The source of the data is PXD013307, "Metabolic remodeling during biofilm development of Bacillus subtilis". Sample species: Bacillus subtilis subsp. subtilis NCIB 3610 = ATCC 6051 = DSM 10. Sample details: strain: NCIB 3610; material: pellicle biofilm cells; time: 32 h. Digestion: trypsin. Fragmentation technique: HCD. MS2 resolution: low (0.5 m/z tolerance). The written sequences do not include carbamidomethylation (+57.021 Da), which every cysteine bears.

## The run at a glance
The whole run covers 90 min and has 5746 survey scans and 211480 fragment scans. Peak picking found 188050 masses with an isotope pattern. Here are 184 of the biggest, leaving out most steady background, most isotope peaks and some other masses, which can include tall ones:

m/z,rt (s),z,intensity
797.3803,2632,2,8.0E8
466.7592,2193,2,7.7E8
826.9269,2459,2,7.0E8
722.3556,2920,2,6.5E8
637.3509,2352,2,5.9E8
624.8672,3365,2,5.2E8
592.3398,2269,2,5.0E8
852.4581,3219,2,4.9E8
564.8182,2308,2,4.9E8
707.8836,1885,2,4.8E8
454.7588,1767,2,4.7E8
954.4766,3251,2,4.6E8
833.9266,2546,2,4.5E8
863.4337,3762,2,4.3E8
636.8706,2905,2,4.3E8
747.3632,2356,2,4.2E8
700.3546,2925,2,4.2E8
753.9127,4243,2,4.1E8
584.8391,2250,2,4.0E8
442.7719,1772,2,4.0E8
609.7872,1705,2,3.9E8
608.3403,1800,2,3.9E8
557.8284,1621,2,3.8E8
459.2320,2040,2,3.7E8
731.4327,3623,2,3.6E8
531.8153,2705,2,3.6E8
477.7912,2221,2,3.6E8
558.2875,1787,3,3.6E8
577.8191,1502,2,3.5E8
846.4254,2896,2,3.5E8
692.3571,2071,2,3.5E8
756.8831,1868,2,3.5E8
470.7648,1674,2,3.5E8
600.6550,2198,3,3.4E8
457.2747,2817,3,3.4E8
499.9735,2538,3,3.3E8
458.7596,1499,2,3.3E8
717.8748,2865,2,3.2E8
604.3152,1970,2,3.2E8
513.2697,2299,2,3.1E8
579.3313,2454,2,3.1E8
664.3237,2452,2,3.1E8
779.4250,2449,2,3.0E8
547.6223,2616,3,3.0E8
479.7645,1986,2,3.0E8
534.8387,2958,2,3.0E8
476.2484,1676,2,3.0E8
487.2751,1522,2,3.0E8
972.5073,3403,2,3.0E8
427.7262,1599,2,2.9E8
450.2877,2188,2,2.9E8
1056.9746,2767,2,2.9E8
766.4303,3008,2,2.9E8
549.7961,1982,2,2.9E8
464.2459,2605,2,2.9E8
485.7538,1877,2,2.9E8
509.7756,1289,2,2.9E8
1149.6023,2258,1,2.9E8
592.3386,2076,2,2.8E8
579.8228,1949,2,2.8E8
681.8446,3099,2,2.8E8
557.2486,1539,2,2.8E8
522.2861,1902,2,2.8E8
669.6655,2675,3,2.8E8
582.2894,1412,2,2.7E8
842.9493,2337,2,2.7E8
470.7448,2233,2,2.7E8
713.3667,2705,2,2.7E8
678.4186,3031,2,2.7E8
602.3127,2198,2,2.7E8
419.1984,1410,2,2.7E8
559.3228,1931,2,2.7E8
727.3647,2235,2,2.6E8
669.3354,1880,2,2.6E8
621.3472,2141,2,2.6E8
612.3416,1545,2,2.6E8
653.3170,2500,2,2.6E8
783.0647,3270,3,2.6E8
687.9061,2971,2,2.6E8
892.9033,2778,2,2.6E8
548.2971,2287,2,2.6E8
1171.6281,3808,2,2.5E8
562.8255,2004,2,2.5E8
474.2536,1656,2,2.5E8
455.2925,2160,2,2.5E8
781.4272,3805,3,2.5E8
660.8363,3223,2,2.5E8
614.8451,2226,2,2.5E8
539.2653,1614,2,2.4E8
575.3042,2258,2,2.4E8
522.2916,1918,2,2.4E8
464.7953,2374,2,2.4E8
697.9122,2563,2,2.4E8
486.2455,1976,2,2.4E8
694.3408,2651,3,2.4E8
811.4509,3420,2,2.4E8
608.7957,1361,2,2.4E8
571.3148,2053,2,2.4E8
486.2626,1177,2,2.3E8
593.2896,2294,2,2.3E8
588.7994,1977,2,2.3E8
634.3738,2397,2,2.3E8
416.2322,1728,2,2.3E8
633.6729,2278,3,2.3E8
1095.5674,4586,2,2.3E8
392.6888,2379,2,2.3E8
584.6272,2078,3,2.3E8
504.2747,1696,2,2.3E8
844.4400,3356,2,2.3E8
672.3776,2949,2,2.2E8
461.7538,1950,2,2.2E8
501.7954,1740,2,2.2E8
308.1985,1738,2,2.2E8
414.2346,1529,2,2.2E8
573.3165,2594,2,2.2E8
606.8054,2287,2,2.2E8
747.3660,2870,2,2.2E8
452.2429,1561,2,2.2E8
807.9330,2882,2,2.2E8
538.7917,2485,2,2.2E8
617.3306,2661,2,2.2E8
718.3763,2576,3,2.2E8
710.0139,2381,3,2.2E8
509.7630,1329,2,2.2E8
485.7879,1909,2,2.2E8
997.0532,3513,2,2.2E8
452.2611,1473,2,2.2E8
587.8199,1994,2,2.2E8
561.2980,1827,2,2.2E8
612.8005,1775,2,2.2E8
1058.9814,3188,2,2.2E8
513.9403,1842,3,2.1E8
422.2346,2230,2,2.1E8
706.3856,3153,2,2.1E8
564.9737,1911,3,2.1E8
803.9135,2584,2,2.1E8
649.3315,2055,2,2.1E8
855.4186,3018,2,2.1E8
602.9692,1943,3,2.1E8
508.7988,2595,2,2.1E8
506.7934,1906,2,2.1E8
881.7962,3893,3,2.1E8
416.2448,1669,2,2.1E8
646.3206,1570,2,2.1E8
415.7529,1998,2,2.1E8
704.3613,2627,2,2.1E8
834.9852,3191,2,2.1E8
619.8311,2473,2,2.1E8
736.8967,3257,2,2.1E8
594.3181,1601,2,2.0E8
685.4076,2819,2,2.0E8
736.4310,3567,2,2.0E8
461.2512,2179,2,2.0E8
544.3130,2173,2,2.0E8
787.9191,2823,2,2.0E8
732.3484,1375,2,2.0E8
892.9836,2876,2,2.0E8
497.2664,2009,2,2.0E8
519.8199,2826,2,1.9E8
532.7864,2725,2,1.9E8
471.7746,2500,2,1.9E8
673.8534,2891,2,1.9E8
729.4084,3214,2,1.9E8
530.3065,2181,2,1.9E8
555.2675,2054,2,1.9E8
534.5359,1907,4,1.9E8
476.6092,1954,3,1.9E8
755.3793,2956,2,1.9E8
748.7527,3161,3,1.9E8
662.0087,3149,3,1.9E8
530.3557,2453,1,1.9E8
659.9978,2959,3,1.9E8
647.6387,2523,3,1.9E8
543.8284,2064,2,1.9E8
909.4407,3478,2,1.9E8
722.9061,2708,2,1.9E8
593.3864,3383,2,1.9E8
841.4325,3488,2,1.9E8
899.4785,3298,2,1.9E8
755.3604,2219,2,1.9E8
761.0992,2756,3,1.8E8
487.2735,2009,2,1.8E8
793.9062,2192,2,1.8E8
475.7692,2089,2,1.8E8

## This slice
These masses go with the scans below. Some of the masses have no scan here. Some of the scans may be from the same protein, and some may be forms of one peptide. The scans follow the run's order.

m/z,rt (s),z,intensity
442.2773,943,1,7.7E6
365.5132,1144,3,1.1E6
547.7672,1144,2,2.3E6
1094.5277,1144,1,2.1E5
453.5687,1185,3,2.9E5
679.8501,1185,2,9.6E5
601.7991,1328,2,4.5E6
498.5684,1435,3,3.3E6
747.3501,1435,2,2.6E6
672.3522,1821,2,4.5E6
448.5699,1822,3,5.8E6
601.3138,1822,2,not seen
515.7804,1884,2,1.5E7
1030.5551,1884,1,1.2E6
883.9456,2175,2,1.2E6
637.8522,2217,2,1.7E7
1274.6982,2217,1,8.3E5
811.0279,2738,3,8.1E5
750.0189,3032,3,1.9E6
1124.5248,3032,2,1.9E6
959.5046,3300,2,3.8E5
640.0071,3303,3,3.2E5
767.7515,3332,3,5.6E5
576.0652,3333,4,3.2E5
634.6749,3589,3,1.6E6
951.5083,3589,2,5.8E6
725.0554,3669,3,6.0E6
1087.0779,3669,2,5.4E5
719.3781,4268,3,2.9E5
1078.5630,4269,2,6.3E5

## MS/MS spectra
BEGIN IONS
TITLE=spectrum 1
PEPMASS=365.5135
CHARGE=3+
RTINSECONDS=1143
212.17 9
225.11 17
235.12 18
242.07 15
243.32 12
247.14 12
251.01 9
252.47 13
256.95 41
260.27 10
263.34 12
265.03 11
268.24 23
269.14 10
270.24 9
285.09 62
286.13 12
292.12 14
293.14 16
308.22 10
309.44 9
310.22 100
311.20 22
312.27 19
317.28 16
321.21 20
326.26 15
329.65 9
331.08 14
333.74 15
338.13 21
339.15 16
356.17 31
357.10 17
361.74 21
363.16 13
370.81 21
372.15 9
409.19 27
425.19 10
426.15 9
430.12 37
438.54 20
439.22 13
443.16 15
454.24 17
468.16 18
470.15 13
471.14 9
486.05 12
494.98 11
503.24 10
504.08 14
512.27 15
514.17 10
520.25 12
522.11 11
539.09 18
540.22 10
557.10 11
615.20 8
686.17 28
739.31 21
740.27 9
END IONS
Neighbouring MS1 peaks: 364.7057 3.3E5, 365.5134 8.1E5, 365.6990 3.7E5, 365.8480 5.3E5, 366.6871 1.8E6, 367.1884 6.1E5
Annotation: y2 at 310.22, y3 at 409.19, y6 at 739.31, y8 2+ at 512.27, b3 at 356.17, b4 at 443.16, b6 at 686.17, y2-H2O at 292.12, b3-H2O at 338.13, y2-NH3 or y7 3+ at 293.14, y6 isotope at 740.27
Best candidate: AFHSNEVYK
Assignment confidence: almost certain

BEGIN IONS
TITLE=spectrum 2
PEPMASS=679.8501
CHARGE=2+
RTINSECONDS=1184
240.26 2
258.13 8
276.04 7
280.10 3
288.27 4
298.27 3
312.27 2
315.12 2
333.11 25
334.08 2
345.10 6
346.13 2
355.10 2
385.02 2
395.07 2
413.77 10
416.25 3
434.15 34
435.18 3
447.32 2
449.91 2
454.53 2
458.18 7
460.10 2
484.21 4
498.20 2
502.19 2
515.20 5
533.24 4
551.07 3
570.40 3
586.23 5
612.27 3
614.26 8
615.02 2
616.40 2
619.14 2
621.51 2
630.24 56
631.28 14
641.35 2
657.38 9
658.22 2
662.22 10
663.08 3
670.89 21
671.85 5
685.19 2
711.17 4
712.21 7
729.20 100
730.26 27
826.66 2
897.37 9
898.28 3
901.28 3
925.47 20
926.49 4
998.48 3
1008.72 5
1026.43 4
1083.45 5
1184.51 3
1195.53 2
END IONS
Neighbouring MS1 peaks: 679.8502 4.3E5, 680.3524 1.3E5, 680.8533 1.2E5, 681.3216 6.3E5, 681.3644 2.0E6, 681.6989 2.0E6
Annotation: y2 at 276.04, y3 at 333.11, y4 at 434.15, y5 at 533.24, y6 at 630.24, b4 at 458.18, b6 at 614.26, b7 at 729.20, b9 at 925.47, b10 at 1026.43, b11 at 1083.45, y2-H2O at 258.13, y3-H2O at 315.12, y6-H2O at 612.27, b5-NH3 at 498.20, b7-NH3 at 712.21, b12-NH3 at 1195.53, a6 at 586.23, a9 at 897.37, a10 at 998.48, b8 2+ or y8-H2O 2+ at 413.77, precursor-H2O 2+ at 670.89, y4 isotope at 435.18, y6 isotope at 631.28, b7 isotope at 730.26, b9 isotope at 926.49
Best candidate: RATEGVDPVTGEK
Assignment confidence: almost certain

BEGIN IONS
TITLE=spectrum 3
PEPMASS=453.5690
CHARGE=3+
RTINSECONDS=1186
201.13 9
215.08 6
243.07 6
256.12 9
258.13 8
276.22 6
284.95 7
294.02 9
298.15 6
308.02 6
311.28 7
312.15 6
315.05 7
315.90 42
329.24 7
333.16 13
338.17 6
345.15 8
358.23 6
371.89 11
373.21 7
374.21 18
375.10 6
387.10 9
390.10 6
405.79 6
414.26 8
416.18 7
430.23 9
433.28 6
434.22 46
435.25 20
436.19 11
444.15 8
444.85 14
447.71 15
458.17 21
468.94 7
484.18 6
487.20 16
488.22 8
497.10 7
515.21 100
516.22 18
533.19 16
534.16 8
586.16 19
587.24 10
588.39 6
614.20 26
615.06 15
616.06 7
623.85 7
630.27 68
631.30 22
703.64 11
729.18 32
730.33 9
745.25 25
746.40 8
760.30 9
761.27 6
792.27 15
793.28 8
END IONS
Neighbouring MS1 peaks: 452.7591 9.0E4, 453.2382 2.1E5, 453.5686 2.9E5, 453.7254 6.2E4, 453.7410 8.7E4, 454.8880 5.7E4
Same neutral mass as scan 2, at another charge and at about the same time. Recurring here: scan 2's b4, b6, b7, y2, y3, y4, y5 and y6.
Annotation: y2 at 276.22, y3 at 333.16, y4 at 434.22, y5 at 533.19, y6 at 630.27, y6 2+ at 315.90, y7 at 745.25, y7 2+ at 373.21, b3 at 329.24, b4 at 458.17, b5 at 515.21, b6 at 614.20, b7 at 729.18, y4-H2O at 416.18, a4 at 430.23, a5 at 487.20, b5 2+ or y2-H2O at 258.13, precursor-H2O 3+ at 447.71, b5 isotope at 516.22, y6 isotope at 631.30, b7 isotope at 730.33, y7 isotope at 746.40
Best candidate: RATEGVDPVTGEK
Assignment confidence: almost certain

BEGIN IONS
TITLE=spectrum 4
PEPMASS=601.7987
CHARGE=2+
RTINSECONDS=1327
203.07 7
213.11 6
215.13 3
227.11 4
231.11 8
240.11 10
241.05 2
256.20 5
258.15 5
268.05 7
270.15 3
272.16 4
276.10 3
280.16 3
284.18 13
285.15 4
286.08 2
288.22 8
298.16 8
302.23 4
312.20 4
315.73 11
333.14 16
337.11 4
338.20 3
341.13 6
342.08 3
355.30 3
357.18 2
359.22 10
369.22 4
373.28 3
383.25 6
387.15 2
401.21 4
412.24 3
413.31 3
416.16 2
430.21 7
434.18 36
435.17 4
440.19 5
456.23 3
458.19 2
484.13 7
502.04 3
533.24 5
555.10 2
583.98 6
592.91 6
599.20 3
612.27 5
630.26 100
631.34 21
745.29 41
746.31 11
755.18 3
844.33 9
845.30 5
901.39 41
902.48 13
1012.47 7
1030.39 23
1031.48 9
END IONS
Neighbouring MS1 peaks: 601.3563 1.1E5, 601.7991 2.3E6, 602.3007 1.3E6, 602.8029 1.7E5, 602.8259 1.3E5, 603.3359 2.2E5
Relative to scan 3, this peptide measures about 156.10 Da lighter. The peaks in common include scan 3's y2, y3, y4, y5, y6, y6 2+ and y7. Shifted by that mass: scan 3's b5 to 359.22 (b4 here), b6 to 458.19 (b5 here).
Annotation: y2 at 276.10, y3 at 333.14, y4 at 434.18, y5 at 533.24, y6 at 630.26, y6 2+ at 315.73, y7 at 745.29, y8 at 844.33, y9 at 901.39, y10 at 1030.39, b4 at 359.22, b5 at 458.19, y2-H2O at 258.15, y4-H2O at 416.16, y6-H2O at 612.27, y10-H2O at 1012.47, b3-H2O at 284.18, b4-H2O at 341.13, b5-H2O at 440.19, b6-H2O at 555.10, a5 at 430.21, y4 isotope at 435.17, y6 isotope at 631.34, y7 isotope at 746.31, y8 isotope at 845.30, y9 isotope at 902.48, y10 isotope at 1031.48
Best candidate: ATEGVDPVTGEK
Assignment confidence: almost certain

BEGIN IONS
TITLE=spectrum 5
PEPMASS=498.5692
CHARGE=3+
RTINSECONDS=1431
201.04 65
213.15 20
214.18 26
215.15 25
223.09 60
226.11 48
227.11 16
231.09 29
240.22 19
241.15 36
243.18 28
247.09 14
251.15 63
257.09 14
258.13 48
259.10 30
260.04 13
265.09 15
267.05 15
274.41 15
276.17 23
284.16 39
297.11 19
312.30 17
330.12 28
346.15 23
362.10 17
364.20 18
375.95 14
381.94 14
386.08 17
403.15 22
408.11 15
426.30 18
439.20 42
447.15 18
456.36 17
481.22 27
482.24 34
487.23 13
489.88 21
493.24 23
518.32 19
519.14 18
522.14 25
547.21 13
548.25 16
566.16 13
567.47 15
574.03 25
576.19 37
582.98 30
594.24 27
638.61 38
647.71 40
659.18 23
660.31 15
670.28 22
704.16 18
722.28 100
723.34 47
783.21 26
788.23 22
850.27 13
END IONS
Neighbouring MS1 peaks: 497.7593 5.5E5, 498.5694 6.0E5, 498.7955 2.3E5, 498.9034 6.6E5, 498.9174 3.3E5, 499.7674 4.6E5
Annotation: y2 at 276.17, y3 at 439.20, y5 at 722.28, y6 at 850.27, y6 3+ at 284.16, y8 2+ at 518.32, y9 2+ at 582.98, y10 2+ at 647.71, b2 at 201.04, b3 at 330.12, y5 isotope at 723.34
Best candidate: AEEEANKPWYEK
Assignment confidence: almost certain

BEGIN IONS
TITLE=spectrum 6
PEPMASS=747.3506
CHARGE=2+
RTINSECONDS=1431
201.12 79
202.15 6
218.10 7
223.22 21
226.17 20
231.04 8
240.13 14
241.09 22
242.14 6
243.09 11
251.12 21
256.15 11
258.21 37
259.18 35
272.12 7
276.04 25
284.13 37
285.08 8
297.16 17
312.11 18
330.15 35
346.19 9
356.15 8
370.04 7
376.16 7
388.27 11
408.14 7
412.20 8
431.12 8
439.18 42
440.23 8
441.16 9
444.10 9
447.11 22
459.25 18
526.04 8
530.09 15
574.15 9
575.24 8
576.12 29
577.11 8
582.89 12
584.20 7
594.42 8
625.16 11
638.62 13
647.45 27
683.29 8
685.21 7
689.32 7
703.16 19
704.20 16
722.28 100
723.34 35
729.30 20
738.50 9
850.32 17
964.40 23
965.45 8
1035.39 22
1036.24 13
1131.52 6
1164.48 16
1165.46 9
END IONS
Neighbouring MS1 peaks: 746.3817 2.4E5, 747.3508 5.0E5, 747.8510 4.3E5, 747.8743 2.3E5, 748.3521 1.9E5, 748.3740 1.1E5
The same neutral mass as scan 5, in a different charge state and at about the same time. The peaks in common include scan 5's b2, b3, y2, y3, y5, y6, y9 2+ and y10 2+.
Annotation: y2 at 276.04, y3 at 439.18, y4 at 625.16, y5 at 722.28, y6 at 850.32, y7 at 964.40, y8 at 1035.39, y9 at 1164.48, y9 2+ at 582.89, y10 2+ at 647.45, b2 at 201.12, b3 at 330.15, b4 at 459.25, b5 at 530.09, b3-H2O at 312.11, b4-H2O at 441.16, a4 at 431.12, precursor-H2O 2+ at 738.50, y3 isotope at 440.23, y5 isotope at 723.34, y7 isotope at 965.45, y8 isotope at 1036.24, y9 isotope at 1165.46
Best candidate: AEEEANKPWYEK
Assignment confidence: almost certain

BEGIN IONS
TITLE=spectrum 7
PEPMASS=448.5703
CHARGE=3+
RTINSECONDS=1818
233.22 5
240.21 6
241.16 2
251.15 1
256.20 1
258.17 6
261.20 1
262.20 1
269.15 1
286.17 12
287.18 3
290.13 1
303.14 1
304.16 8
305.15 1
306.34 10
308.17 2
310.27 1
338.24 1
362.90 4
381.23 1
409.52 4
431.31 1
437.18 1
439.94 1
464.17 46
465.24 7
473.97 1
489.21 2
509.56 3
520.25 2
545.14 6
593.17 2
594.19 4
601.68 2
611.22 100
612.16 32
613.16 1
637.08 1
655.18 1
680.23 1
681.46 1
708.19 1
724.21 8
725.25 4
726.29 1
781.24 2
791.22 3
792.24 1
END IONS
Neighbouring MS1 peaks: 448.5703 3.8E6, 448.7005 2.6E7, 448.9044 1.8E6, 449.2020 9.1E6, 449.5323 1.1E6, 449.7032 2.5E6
Annotation: y7 2+ at 409.52
Best candidate: AAIAAEHALDAYK
Assignment confidence: highly likely

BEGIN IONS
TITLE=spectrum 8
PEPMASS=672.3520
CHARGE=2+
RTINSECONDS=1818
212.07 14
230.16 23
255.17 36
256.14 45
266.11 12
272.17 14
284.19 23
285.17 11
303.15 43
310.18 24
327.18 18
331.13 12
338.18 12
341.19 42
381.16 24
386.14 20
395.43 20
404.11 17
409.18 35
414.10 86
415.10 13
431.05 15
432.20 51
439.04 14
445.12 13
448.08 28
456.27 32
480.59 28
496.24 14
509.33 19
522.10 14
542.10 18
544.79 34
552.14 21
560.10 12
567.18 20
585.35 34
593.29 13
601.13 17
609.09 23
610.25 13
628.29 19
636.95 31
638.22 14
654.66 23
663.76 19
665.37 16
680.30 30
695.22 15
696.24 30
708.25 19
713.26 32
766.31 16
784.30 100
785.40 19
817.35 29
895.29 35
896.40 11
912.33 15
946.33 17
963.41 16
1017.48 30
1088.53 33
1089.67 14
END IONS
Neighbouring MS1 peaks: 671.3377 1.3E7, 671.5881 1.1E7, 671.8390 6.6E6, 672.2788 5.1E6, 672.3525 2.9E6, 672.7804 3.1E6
Annotation: y2 at 310.18, y3 at 381.16, y4 at 496.24, y6 at 680.30, y7 at 817.35, y7 2+ at 409.18, y8 at 946.33, y9 at 1017.48, y10 at 1088.53, y10 2+ at 544.79, y12 2+ at 636.95, b3 at 256.14, b4 at 327.18, b10 at 963.41, y9 2+ or b6-H2O at 509.33, y10 isotope at 1089.67
Best candidate: AAIAAEHALDAYK
Assignment confidence: almost certain

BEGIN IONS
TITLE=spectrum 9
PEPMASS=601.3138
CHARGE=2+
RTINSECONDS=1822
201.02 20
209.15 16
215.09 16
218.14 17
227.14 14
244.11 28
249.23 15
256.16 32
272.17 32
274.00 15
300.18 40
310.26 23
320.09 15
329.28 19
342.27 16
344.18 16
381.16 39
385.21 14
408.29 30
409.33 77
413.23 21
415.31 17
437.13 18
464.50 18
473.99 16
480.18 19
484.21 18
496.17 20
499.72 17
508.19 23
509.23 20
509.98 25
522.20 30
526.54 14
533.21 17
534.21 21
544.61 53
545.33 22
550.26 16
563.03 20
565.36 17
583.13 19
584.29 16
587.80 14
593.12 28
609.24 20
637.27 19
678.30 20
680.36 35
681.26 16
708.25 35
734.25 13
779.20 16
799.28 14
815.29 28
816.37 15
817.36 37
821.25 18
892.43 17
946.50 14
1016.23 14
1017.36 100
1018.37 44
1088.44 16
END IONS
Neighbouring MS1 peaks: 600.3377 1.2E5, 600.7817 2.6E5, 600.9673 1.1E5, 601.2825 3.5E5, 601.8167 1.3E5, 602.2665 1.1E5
Compared with scan 8, this peptide measures about 142.08 Da lighter. The peaks in common include scan 8's y4, y6, y7, y7 2+, y8, y9, y10 and y10 2+.
Annotation: y2 at 310.26, y3 at 381.16, y4 at 496.17, y5 at 609.24, y6 at 680.36, y7 at 817.36, y7 2+ at 409.33, y8 at 946.50, y9 at 1017.36, y10 at 1088.44, y10 2+ at 544.61, b3 at 256.16, b4 at 385.21, b5 at 522.20, b9 at 892.43, a7 at 678.30, y6 isotope at 681.26, y9 isotope at 1018.37
Best candidate: IAAEHALDAYK
Assignment confidence: almost certain

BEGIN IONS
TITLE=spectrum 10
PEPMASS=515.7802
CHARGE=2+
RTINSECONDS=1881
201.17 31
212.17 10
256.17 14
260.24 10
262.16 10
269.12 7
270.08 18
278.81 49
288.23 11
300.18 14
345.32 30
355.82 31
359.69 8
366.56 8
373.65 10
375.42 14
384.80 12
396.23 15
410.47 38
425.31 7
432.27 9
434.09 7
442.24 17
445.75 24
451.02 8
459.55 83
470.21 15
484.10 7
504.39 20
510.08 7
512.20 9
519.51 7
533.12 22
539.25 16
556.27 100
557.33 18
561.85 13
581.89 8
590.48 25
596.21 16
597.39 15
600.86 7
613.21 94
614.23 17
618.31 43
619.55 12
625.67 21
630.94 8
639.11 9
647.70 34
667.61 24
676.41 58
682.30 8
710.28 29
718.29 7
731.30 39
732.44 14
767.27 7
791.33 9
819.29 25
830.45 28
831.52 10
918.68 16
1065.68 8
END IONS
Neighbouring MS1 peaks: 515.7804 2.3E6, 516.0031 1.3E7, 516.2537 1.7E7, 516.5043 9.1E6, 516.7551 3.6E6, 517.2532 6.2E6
Annotation: y2 at 262.16, y3 at 375.42, y4 at 504.39, y5 at 618.31, y6 at 731.30, y6 2+ at 366.56, y7 at 830.45, b2 at 201.17, b3 at 300.18, b5-NH3 at 510.08, y6 isotope at 732.44, y7 isotope at 831.52
Best candidate: AEVLNELSR
Assignment confidence: highly likely

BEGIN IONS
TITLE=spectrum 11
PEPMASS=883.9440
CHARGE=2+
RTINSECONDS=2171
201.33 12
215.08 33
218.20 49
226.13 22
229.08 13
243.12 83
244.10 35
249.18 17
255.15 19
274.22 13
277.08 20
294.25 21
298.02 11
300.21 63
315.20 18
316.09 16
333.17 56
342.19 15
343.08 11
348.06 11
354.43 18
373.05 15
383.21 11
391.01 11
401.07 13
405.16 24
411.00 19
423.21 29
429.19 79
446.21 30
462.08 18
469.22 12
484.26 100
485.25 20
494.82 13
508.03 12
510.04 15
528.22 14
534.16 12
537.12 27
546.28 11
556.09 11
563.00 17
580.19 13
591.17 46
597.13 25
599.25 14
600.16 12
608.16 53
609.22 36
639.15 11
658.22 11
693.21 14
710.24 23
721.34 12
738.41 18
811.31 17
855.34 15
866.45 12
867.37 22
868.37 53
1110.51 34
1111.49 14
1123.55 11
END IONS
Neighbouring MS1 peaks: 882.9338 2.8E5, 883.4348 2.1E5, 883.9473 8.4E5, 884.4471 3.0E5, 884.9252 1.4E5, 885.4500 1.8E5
Annotation: y2 at 218.20, y3 at 333.17, y4 at 446.21, y6 at 710.24, y7 at 811.31, y8 at 868.37, y10 at 1110.51, b3 at 300.21, b4 at 429.19, b5 at 528.22, y10 isotope at 1111.49
Best candidate: SVIEVENQGTTYIDAK
Assignment confidence: almost certain

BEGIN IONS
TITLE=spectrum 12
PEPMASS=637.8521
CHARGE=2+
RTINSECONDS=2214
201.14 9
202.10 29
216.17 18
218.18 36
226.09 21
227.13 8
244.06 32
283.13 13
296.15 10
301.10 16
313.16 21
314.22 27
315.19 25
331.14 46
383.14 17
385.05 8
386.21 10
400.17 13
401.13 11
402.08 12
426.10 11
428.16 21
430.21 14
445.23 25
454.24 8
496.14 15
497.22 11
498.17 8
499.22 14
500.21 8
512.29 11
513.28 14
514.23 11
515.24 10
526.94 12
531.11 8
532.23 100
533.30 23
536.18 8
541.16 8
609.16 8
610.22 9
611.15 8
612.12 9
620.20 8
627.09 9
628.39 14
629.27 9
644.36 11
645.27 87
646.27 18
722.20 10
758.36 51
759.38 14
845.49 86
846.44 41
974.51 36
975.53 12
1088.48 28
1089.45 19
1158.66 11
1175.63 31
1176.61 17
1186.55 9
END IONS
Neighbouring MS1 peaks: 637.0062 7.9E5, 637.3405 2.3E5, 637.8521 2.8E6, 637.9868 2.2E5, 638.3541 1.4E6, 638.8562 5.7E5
Annotation: y2 at 218.18, y3 at 331.14, y4 at 445.23, y5 at 532.23, y6 at 645.27, y7 at 758.36, y8 at 845.49, y9 at 974.51, y10 at 1088.48, y11 at 1175.63, b3 at 301.10, b4 at 430.21, y3-H2O at 313.16, y4-NH3 at 428.16, b3-H2O at 283.13, b5-H2O at 499.22, a4 at 402.08, y3-NH3 or y6-H2O 2+ at 314.22, y5 isotope at 533.30, y6 isotope at 646.27, y7 isotope at 759.38, y8 isotope at 846.44, y9 isotope at 975.53, y10 isotope at 1089.45, y11 isotope at 1176.61
Best candidate: VSNESLISNIAK
Assignment confidence: almost certain

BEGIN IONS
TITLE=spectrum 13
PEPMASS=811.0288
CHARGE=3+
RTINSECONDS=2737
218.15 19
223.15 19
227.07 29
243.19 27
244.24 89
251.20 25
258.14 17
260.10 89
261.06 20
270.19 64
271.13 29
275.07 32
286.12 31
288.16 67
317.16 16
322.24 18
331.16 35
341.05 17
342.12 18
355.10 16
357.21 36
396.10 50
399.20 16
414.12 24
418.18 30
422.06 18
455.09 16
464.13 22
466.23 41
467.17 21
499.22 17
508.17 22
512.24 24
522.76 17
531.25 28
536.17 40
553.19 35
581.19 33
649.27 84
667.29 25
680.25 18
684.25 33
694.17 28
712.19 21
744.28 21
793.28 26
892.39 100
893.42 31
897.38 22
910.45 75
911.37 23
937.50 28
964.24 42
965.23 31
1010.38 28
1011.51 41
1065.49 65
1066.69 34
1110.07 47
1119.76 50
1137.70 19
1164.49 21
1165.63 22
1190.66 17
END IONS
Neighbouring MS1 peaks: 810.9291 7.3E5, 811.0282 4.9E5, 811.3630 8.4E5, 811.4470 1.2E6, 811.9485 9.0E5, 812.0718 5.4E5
Annotation: y3 at 466.23, y4 at 581.19, y5 at 744.28, y7 at 964.24, y8 at 1065.49, y9 at 1164.49, y19 2+ at 1165.63, b2 at 288.16, b12 2+ at 684.25, a2 at 260.10, a5 at 531.25, y7 isotope at 965.23, y8 isotope at 1066.69
Best candidate: TWDGVCNFTGEVTGYYDYKR
Assignment confidence: highly likely

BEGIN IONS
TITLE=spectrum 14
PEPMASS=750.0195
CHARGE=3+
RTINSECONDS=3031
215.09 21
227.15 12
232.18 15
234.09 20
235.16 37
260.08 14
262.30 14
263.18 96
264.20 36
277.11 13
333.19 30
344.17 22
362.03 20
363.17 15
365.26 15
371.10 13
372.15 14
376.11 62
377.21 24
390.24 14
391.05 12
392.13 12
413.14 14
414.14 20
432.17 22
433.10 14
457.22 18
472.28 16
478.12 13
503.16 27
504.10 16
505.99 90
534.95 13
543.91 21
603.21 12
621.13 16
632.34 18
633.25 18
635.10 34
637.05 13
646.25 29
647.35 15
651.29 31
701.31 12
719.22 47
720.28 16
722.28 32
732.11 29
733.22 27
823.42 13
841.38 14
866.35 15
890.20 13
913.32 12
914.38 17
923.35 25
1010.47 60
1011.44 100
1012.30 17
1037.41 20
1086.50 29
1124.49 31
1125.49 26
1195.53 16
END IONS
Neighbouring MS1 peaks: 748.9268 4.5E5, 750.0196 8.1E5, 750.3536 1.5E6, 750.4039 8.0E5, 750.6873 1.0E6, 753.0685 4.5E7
Annotation: y2 at 232.18, y3 at 333.19, y4 at 432.17, y5 at 503.16, y6 at 632.34, y7 at 719.22, y8 at 866.35, y9 at 923.35, y10 at 1037.41, y12 at 1195.53, b3 at 362.03, b6 at 621.13, y4-H2O at 414.14, y7-H2O at 701.31, b6-H2O at 603.21, y2-NH3 or b2-H2O at 215.09, y11 or b11 at 1124.49, y7 isotope at 720.28
Best candidate: MTEMGAYGLVASNGFSEAVTGR
Assignment confidence: almost certain

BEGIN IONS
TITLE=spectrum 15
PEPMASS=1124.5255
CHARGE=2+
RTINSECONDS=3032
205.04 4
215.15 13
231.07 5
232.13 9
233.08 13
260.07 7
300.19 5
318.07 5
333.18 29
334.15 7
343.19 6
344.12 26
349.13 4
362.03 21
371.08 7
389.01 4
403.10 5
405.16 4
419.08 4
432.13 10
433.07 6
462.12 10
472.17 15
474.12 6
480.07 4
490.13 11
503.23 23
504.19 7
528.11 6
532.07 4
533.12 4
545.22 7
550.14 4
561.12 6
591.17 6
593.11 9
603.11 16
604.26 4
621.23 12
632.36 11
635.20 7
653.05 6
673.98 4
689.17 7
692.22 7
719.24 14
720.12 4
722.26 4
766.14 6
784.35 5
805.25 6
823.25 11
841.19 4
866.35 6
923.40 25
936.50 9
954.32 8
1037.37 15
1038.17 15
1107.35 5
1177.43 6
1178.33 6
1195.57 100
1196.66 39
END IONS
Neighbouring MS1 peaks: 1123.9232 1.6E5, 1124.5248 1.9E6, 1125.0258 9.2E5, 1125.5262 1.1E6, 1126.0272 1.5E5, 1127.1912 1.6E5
The same neutral mass as scan 14, at another charge and at about the same time. Shared peaks include scan 14's y4, y5, y6, y7, y8, y9, y10 and y12.
Annotation: y2 at 232.13, y3 at 333.18, y4 at 432.13, y5 at 503.23, y6 at 632.36, y7 at 719.24, y8 at 866.35, y9 at 923.40, y10 at 1037.37, y12 at 1195.57, b2 at 233.08, b3 at 362.03, b5 at 550.14, b6 at 621.23, b7 at 784.35, b8 at 841.19, b9 at 954.32, y12-H2O at 1177.43, b3-H2O at 344.12, b5-H2O at 532.07, b6-H2O at 603.11, b7-H2O at 766.14, b8-H2O at 823.25, b9-H2O at 936.50, a2 at 205.04, a6 at 593.11, b2-H2O or y2-NH3 at 215.15, y5 isotope at 504.19, b6-H2O isotope at 604.26, y7 isotope at 720.12, y12 isotope at 1196.66
Best candidate: MTEMGAYGLVASNGFSEAVTGR
Assignment confidence: almost certain

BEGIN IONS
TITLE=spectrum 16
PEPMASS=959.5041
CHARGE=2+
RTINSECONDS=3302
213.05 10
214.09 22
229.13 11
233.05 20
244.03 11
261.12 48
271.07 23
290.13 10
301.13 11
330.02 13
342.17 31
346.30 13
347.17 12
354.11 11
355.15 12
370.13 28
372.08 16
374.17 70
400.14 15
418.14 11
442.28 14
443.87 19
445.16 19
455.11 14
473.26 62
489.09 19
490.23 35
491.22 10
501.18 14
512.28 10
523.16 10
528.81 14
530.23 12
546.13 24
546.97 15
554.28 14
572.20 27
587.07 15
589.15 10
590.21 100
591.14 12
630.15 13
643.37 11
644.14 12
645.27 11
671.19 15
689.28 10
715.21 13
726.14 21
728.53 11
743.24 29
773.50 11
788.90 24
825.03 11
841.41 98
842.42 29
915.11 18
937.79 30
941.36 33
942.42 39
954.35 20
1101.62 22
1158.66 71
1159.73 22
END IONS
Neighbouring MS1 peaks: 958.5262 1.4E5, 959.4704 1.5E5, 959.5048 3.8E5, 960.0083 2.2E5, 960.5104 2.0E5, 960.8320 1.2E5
Annotation: y4 at 489.09, y5 at 546.13, y8 at 841.41, y9 at 954.35, y10 at 1101.62, y11 at 1158.66, b5 at 400.14, b8 at 689.28, y2-H2O at 214.09, b8-H2O at 671.19, a3 at 244.03, a4 at 301.13, a5 at 372.08, a7 at 590.21, y8 isotope at 842.42, y11 isotope at 1159.73
Best candidate: VTAGAM[Oxidation]AAAGFIPVVGWAGR
Assignment confidence: almost certain

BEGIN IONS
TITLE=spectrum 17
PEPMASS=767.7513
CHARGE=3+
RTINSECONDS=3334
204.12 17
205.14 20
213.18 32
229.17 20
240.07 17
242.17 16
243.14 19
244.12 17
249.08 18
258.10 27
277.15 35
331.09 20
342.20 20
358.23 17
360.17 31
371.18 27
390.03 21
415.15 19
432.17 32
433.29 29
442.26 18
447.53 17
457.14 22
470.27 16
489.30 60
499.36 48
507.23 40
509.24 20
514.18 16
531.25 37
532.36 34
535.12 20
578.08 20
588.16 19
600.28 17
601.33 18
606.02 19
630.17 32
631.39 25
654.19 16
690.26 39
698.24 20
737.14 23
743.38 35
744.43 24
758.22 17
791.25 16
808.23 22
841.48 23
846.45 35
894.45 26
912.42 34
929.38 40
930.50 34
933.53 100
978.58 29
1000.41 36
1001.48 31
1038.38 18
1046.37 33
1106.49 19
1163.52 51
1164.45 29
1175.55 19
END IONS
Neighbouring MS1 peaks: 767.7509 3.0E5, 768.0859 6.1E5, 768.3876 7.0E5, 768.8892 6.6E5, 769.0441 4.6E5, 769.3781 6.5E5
Annotation: y4 at 600.28, y6 at 808.23, y8 at 978.58, y10 at 1106.49, y11 at 1163.52, b7 at 698.24, b9 at 912.42, y6-NH3 at 791.25, b2-NH3 at 240.07, b9-H2O at 894.45, a2 at 229.17, a5 at 470.27, y5 or y14-H2O 2+ at 737.14, y11 isotope at 1164.45
Best candidate: KQGALEAITIIGGAGLAHYFDR
Assignment confidence: highly likely

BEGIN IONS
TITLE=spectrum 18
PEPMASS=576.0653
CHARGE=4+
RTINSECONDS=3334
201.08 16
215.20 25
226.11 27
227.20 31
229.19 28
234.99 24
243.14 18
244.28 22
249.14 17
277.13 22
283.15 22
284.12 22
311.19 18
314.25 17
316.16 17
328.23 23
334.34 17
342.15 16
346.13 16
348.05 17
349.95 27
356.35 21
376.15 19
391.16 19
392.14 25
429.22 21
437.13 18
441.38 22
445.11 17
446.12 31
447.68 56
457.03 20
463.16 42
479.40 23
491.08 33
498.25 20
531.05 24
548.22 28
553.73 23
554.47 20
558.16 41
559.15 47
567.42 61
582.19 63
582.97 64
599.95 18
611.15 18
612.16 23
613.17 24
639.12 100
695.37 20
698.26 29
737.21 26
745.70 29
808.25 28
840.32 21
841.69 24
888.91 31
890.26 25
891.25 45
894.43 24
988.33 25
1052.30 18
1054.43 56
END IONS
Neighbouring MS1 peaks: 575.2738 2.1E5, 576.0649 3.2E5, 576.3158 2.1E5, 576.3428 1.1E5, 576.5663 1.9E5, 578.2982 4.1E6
Annotation: y3 at 437.13, y5 at 737.21, y6 at 808.25, y11 2+ at 582.19, y12 2+ at 639.12, y13 2+ at 695.37, y14 2+ at 745.70, y16 3+ at 559.15, b5 at 498.25, b7 at 698.26, b9-H2O at 894.43, b6 2+ or b3 at 314.25
Best candidate: KQGALEAITIIGGAGLAHYFDR
Assignment confidence: almost certain

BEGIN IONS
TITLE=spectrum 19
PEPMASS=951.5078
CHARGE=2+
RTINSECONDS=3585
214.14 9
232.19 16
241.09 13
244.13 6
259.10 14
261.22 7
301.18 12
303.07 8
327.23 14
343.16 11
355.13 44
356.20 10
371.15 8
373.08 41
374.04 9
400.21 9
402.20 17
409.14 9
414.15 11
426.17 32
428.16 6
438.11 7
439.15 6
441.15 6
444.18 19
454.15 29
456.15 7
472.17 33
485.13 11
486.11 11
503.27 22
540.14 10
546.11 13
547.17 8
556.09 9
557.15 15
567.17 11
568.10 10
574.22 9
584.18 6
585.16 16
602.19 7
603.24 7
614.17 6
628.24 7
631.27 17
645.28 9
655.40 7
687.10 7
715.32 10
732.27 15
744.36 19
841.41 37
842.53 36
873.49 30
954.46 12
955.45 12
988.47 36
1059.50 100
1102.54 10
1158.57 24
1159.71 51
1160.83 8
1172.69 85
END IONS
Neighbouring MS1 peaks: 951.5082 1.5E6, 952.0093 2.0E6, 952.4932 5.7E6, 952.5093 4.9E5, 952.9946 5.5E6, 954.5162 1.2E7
Relative to scan 16, this peptide measures about 15.99 Da lighter. The peaks in common include scan 16's b5, y5, y8 and y9.
Annotation: y2 at 232.19, y3 at 303.07, y5 at 546.11, y6 at 645.28, y8 at 841.41, y9 at 954.46, b5 at 400.21, b7 at 602.19, y2-H2O at 214.14, y4-NH3 at 472.17, y6-NH3 at 628.24, b7-H2O at 584.18, b8-H2O at 655.40, a3 at 244.13, a4 at 301.18, a6 at 503.27, a7 at 574.22, b9 or y7 at 744.36, y11 or b13 at 1158.57
Best candidate: VTAGAMAAAGFIPVVGWAGR
Assignment confidence: almost certain

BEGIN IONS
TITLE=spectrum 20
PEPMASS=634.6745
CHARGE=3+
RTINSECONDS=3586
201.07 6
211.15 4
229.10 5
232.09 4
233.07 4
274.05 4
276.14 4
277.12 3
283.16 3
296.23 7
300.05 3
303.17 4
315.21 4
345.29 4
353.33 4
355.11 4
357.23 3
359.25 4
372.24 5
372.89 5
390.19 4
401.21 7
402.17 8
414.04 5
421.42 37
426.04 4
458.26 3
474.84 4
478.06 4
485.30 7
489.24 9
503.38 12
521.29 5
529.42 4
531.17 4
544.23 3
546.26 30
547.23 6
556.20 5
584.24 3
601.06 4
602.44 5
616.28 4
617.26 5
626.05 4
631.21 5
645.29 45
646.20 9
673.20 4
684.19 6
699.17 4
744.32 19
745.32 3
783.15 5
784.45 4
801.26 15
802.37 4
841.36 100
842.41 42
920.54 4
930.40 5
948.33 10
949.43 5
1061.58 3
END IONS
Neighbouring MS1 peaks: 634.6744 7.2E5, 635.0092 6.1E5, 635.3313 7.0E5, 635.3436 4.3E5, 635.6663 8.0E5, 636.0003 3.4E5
Same neutral mass as scan 19, in a different charge state and at about the same time. Recurring here: that scan's y2, y3, y5, y6 and y8.
Annotation: y2 at 232.09, y3 at 303.17, y4 at 489.24, y5 at 546.26, y6 at 645.29, y8 at 841.36, y8 2+ at 421.42, b2 at 201.07, b6 at 531.17, b8 at 673.20, b10 at 801.26, b10 2+ at 401.21, b11 at 948.33, b12 at 1061.58, b7-H2O at 584.24, b11-H2O at 930.40, y7 or b9 at 744.32, y5 isotope at 547.23, y6 isotope at 646.20, b10 isotope at 802.37, y8 isotope at 842.41, b11 isotope at 949.43
Best candidate: VTAGAMAAAGFIPVVGWAGR
Assignment confidence: almost certain

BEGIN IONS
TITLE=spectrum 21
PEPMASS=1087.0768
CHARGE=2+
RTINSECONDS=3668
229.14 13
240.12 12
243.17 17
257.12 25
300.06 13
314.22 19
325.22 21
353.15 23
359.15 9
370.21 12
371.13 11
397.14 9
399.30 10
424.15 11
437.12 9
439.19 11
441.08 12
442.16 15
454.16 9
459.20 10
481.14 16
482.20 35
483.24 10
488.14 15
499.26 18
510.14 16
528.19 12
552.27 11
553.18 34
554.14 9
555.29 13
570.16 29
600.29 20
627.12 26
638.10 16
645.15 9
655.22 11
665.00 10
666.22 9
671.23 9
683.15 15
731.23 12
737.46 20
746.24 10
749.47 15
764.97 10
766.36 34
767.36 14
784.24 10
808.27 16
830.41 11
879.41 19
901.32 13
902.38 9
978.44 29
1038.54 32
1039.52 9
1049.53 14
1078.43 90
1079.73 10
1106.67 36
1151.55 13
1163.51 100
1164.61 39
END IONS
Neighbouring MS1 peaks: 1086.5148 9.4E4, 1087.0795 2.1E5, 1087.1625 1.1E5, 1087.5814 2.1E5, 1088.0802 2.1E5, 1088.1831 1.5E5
Relative to scan 17, this peptide measures about 128.09 Da lighter. The peaks in common include that scan's y4, y6, y8, y10 and y11. Moved by the same mass: scan 17's b7 to 570.16 (b6 here).
Annotation: y3 at 437.12, y4 at 600.29, y6 at 808.27, y8 at 978.44, y9 at 1049.53, y10 at 1106.67, y11 at 1163.51, b3 at 257.12, b4 at 370.21, b5 at 499.26, b6 at 570.16, b3-NH3 at 240.12, b4-NH3 at 353.15, b5-H2O at 481.14, b5-NH3 at 482.20, b6-H2O at 552.27, b6-NH3 at 553.18, b8-H2O at 766.36, b9-H2O at 879.41, a3 at 229.14, precursor-H2O 2+ at 1078.43, b5-NH3 isotope at 483.24, b6-NH3 isotope at 554.14, y11 isotope at 1164.61
Best candidate: QGALEAITIIGGAGLAHYFDR
Assignment confidence: almost certain

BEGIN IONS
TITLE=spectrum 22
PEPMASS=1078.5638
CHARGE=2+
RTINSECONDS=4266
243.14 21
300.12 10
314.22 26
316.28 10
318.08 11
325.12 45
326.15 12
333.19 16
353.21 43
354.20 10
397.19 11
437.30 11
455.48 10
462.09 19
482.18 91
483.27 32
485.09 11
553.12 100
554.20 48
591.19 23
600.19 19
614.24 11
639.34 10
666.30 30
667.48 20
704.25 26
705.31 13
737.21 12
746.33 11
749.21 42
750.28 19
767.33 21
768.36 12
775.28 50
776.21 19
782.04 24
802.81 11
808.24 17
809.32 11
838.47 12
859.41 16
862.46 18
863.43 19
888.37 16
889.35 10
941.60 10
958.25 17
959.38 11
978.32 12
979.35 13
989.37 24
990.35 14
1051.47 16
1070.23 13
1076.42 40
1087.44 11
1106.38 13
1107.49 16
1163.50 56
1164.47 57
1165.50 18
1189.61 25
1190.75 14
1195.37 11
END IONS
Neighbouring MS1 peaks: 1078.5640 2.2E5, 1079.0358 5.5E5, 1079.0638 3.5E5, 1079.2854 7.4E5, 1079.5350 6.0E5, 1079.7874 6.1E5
Compared with scan 21, this peptide measures about 17.03 Da lighter. The peaks in common include scan 21's y3, y4, y6, y8, y10 and y11. Moved by the same mass: scan 21's b4 to 353.21, b5 to 482.18, b6 to 553.12.
Annotation: y3 at 437.30, y4 at 600.19, y5 at 737.21, y6 at 808.24, y8 at 978.32, y10 at 1106.38, y11 at 1163.50, b4 at 353.21, b5 at 482.18, b6 at 553.12, b7 at 666.30, b8 at 767.33, b12 at 1107.49, b9-H2O at 862.46, b9-NH3 at 863.43, a4 at 325.12, b4 isotope at 354.20, b5 isotope at 483.27, b6 isotope at 554.20, b8 isotope at 768.36, y6 isotope at 809.32
Best candidate: [Gln->pyro-Glu]-QGALEAITIIGGAGLAHYFDR
Assignment confidence: almost certain

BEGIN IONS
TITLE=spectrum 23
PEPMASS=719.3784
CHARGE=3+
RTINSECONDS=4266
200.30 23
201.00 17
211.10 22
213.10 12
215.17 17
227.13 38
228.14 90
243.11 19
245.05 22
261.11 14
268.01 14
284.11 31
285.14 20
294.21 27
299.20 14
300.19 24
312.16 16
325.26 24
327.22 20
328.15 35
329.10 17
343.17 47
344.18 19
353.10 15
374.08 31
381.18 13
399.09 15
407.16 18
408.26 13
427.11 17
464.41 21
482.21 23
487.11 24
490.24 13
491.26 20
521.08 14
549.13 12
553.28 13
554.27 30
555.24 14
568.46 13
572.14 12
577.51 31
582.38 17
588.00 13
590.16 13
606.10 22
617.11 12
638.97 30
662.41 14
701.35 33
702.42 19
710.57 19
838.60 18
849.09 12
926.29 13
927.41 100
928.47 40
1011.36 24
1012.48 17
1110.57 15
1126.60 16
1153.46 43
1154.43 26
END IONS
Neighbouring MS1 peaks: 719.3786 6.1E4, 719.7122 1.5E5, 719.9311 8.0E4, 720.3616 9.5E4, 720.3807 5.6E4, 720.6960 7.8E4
The same neutral mass as scan 22, in a different charge state and at about the same time. Shared peaks include that scan's b4, b5 and b6.
Annotation: y11 2+ at 582.38, y12 2+ at 638.97, b4 at 353.10, b5 at 482.21, b6 at 553.28, b13 2+ at 590.16, b16 2+ at 710.57, b16-H2O 2+ at 701.35, b12 2+ or y10 2+ at 554.27
Best candidate: [Gln->pyro-Glu]-QGALEAITIIGGAGLAHYFDR
Assignment confidence: about even

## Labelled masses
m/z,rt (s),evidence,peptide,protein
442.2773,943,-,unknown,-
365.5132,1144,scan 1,AFHSNEVYK,ywqJ
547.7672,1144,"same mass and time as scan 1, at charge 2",AFHSNEVYK,ywqJ
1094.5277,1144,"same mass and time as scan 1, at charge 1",AFHSNEVYK,ywqJ
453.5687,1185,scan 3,RATEGVDPVTGEK,ywqJ
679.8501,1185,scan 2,RATEGVDPVTGEK,ywqJ
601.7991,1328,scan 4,ATEGVDPVTGEK,ywqJ
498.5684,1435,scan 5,AEEEANKPWYEK,ywqJ
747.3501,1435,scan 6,AEEEANKPWYEK,ywqJ
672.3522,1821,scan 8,AAIAAEHALDAYK,ywqJ
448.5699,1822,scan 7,AAIAAEHALDAYK,ywqJ
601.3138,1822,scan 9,IAAEHALDAYK,ywqJ
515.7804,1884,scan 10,AEVLNELSR,ywqJ
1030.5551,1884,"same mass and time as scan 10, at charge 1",AEVLNELSR,ywqJ
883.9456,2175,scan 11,SVIEVENQGTTYIDAK,ywqJ
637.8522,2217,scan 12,VSNESLISNIAK,ywqJ
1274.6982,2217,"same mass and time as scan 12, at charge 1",VSNESLISNIAK,ywqJ
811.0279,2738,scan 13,TWDGVCNFTGEVTGYYDYKR,ywqJ
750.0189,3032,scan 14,MTEMGAYGLVASNGFSEAVTGR,ywqJ
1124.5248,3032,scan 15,MTEMGAYGLVASNGFSEAVTGR,ywqJ
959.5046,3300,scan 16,VTAGAM[Oxidation]AAAGFIPVVGWAGR,ywqJ
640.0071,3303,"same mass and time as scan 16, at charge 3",VTAGAM[Oxidation]AAAGFIPVVGWAGR,ywqJ
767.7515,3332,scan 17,KQGALEAITIIGGAGLAHYFDR,ywqJ
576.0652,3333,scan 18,KQGALEAITIIGGAGLAHYFDR,ywqJ
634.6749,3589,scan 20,VTAGAMAAAGFIPVVGWAGR,ywqJ
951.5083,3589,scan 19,VTAGAMAAAGFIPVVGWAGR,ywqJ
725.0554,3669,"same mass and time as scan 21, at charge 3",QGALEAITIIGGAGLAHYFDR,ywqJ
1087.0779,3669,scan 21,QGALEAITIIGGAGLAHYFDR,ywqJ
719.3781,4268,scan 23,[Gln->pyro-Glu]-QGALEAITIIGGAGLAHYFDR (uncertain),"ywqJ, if the peptide is right"
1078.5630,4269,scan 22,[Gln->pyro-Glu]-QGALEAITIIGGAGLAHYFDR,ywqJ

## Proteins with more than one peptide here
- Scans 1, 2, 3, 4, 5, 6, 7, 8, 9, 10, 11, 12, 13, 14, 15, 16, 17, 18, 19, 20, 21 and 22: 14 peptides of Toxin YwqJ (ywqJ, P96722). These scans cover residues 208-232, 245-288, 295-314, 328-340, 350-371, 384-405, 417-428 and 460-468 of its 602 residues. Scan 23 may belong here too.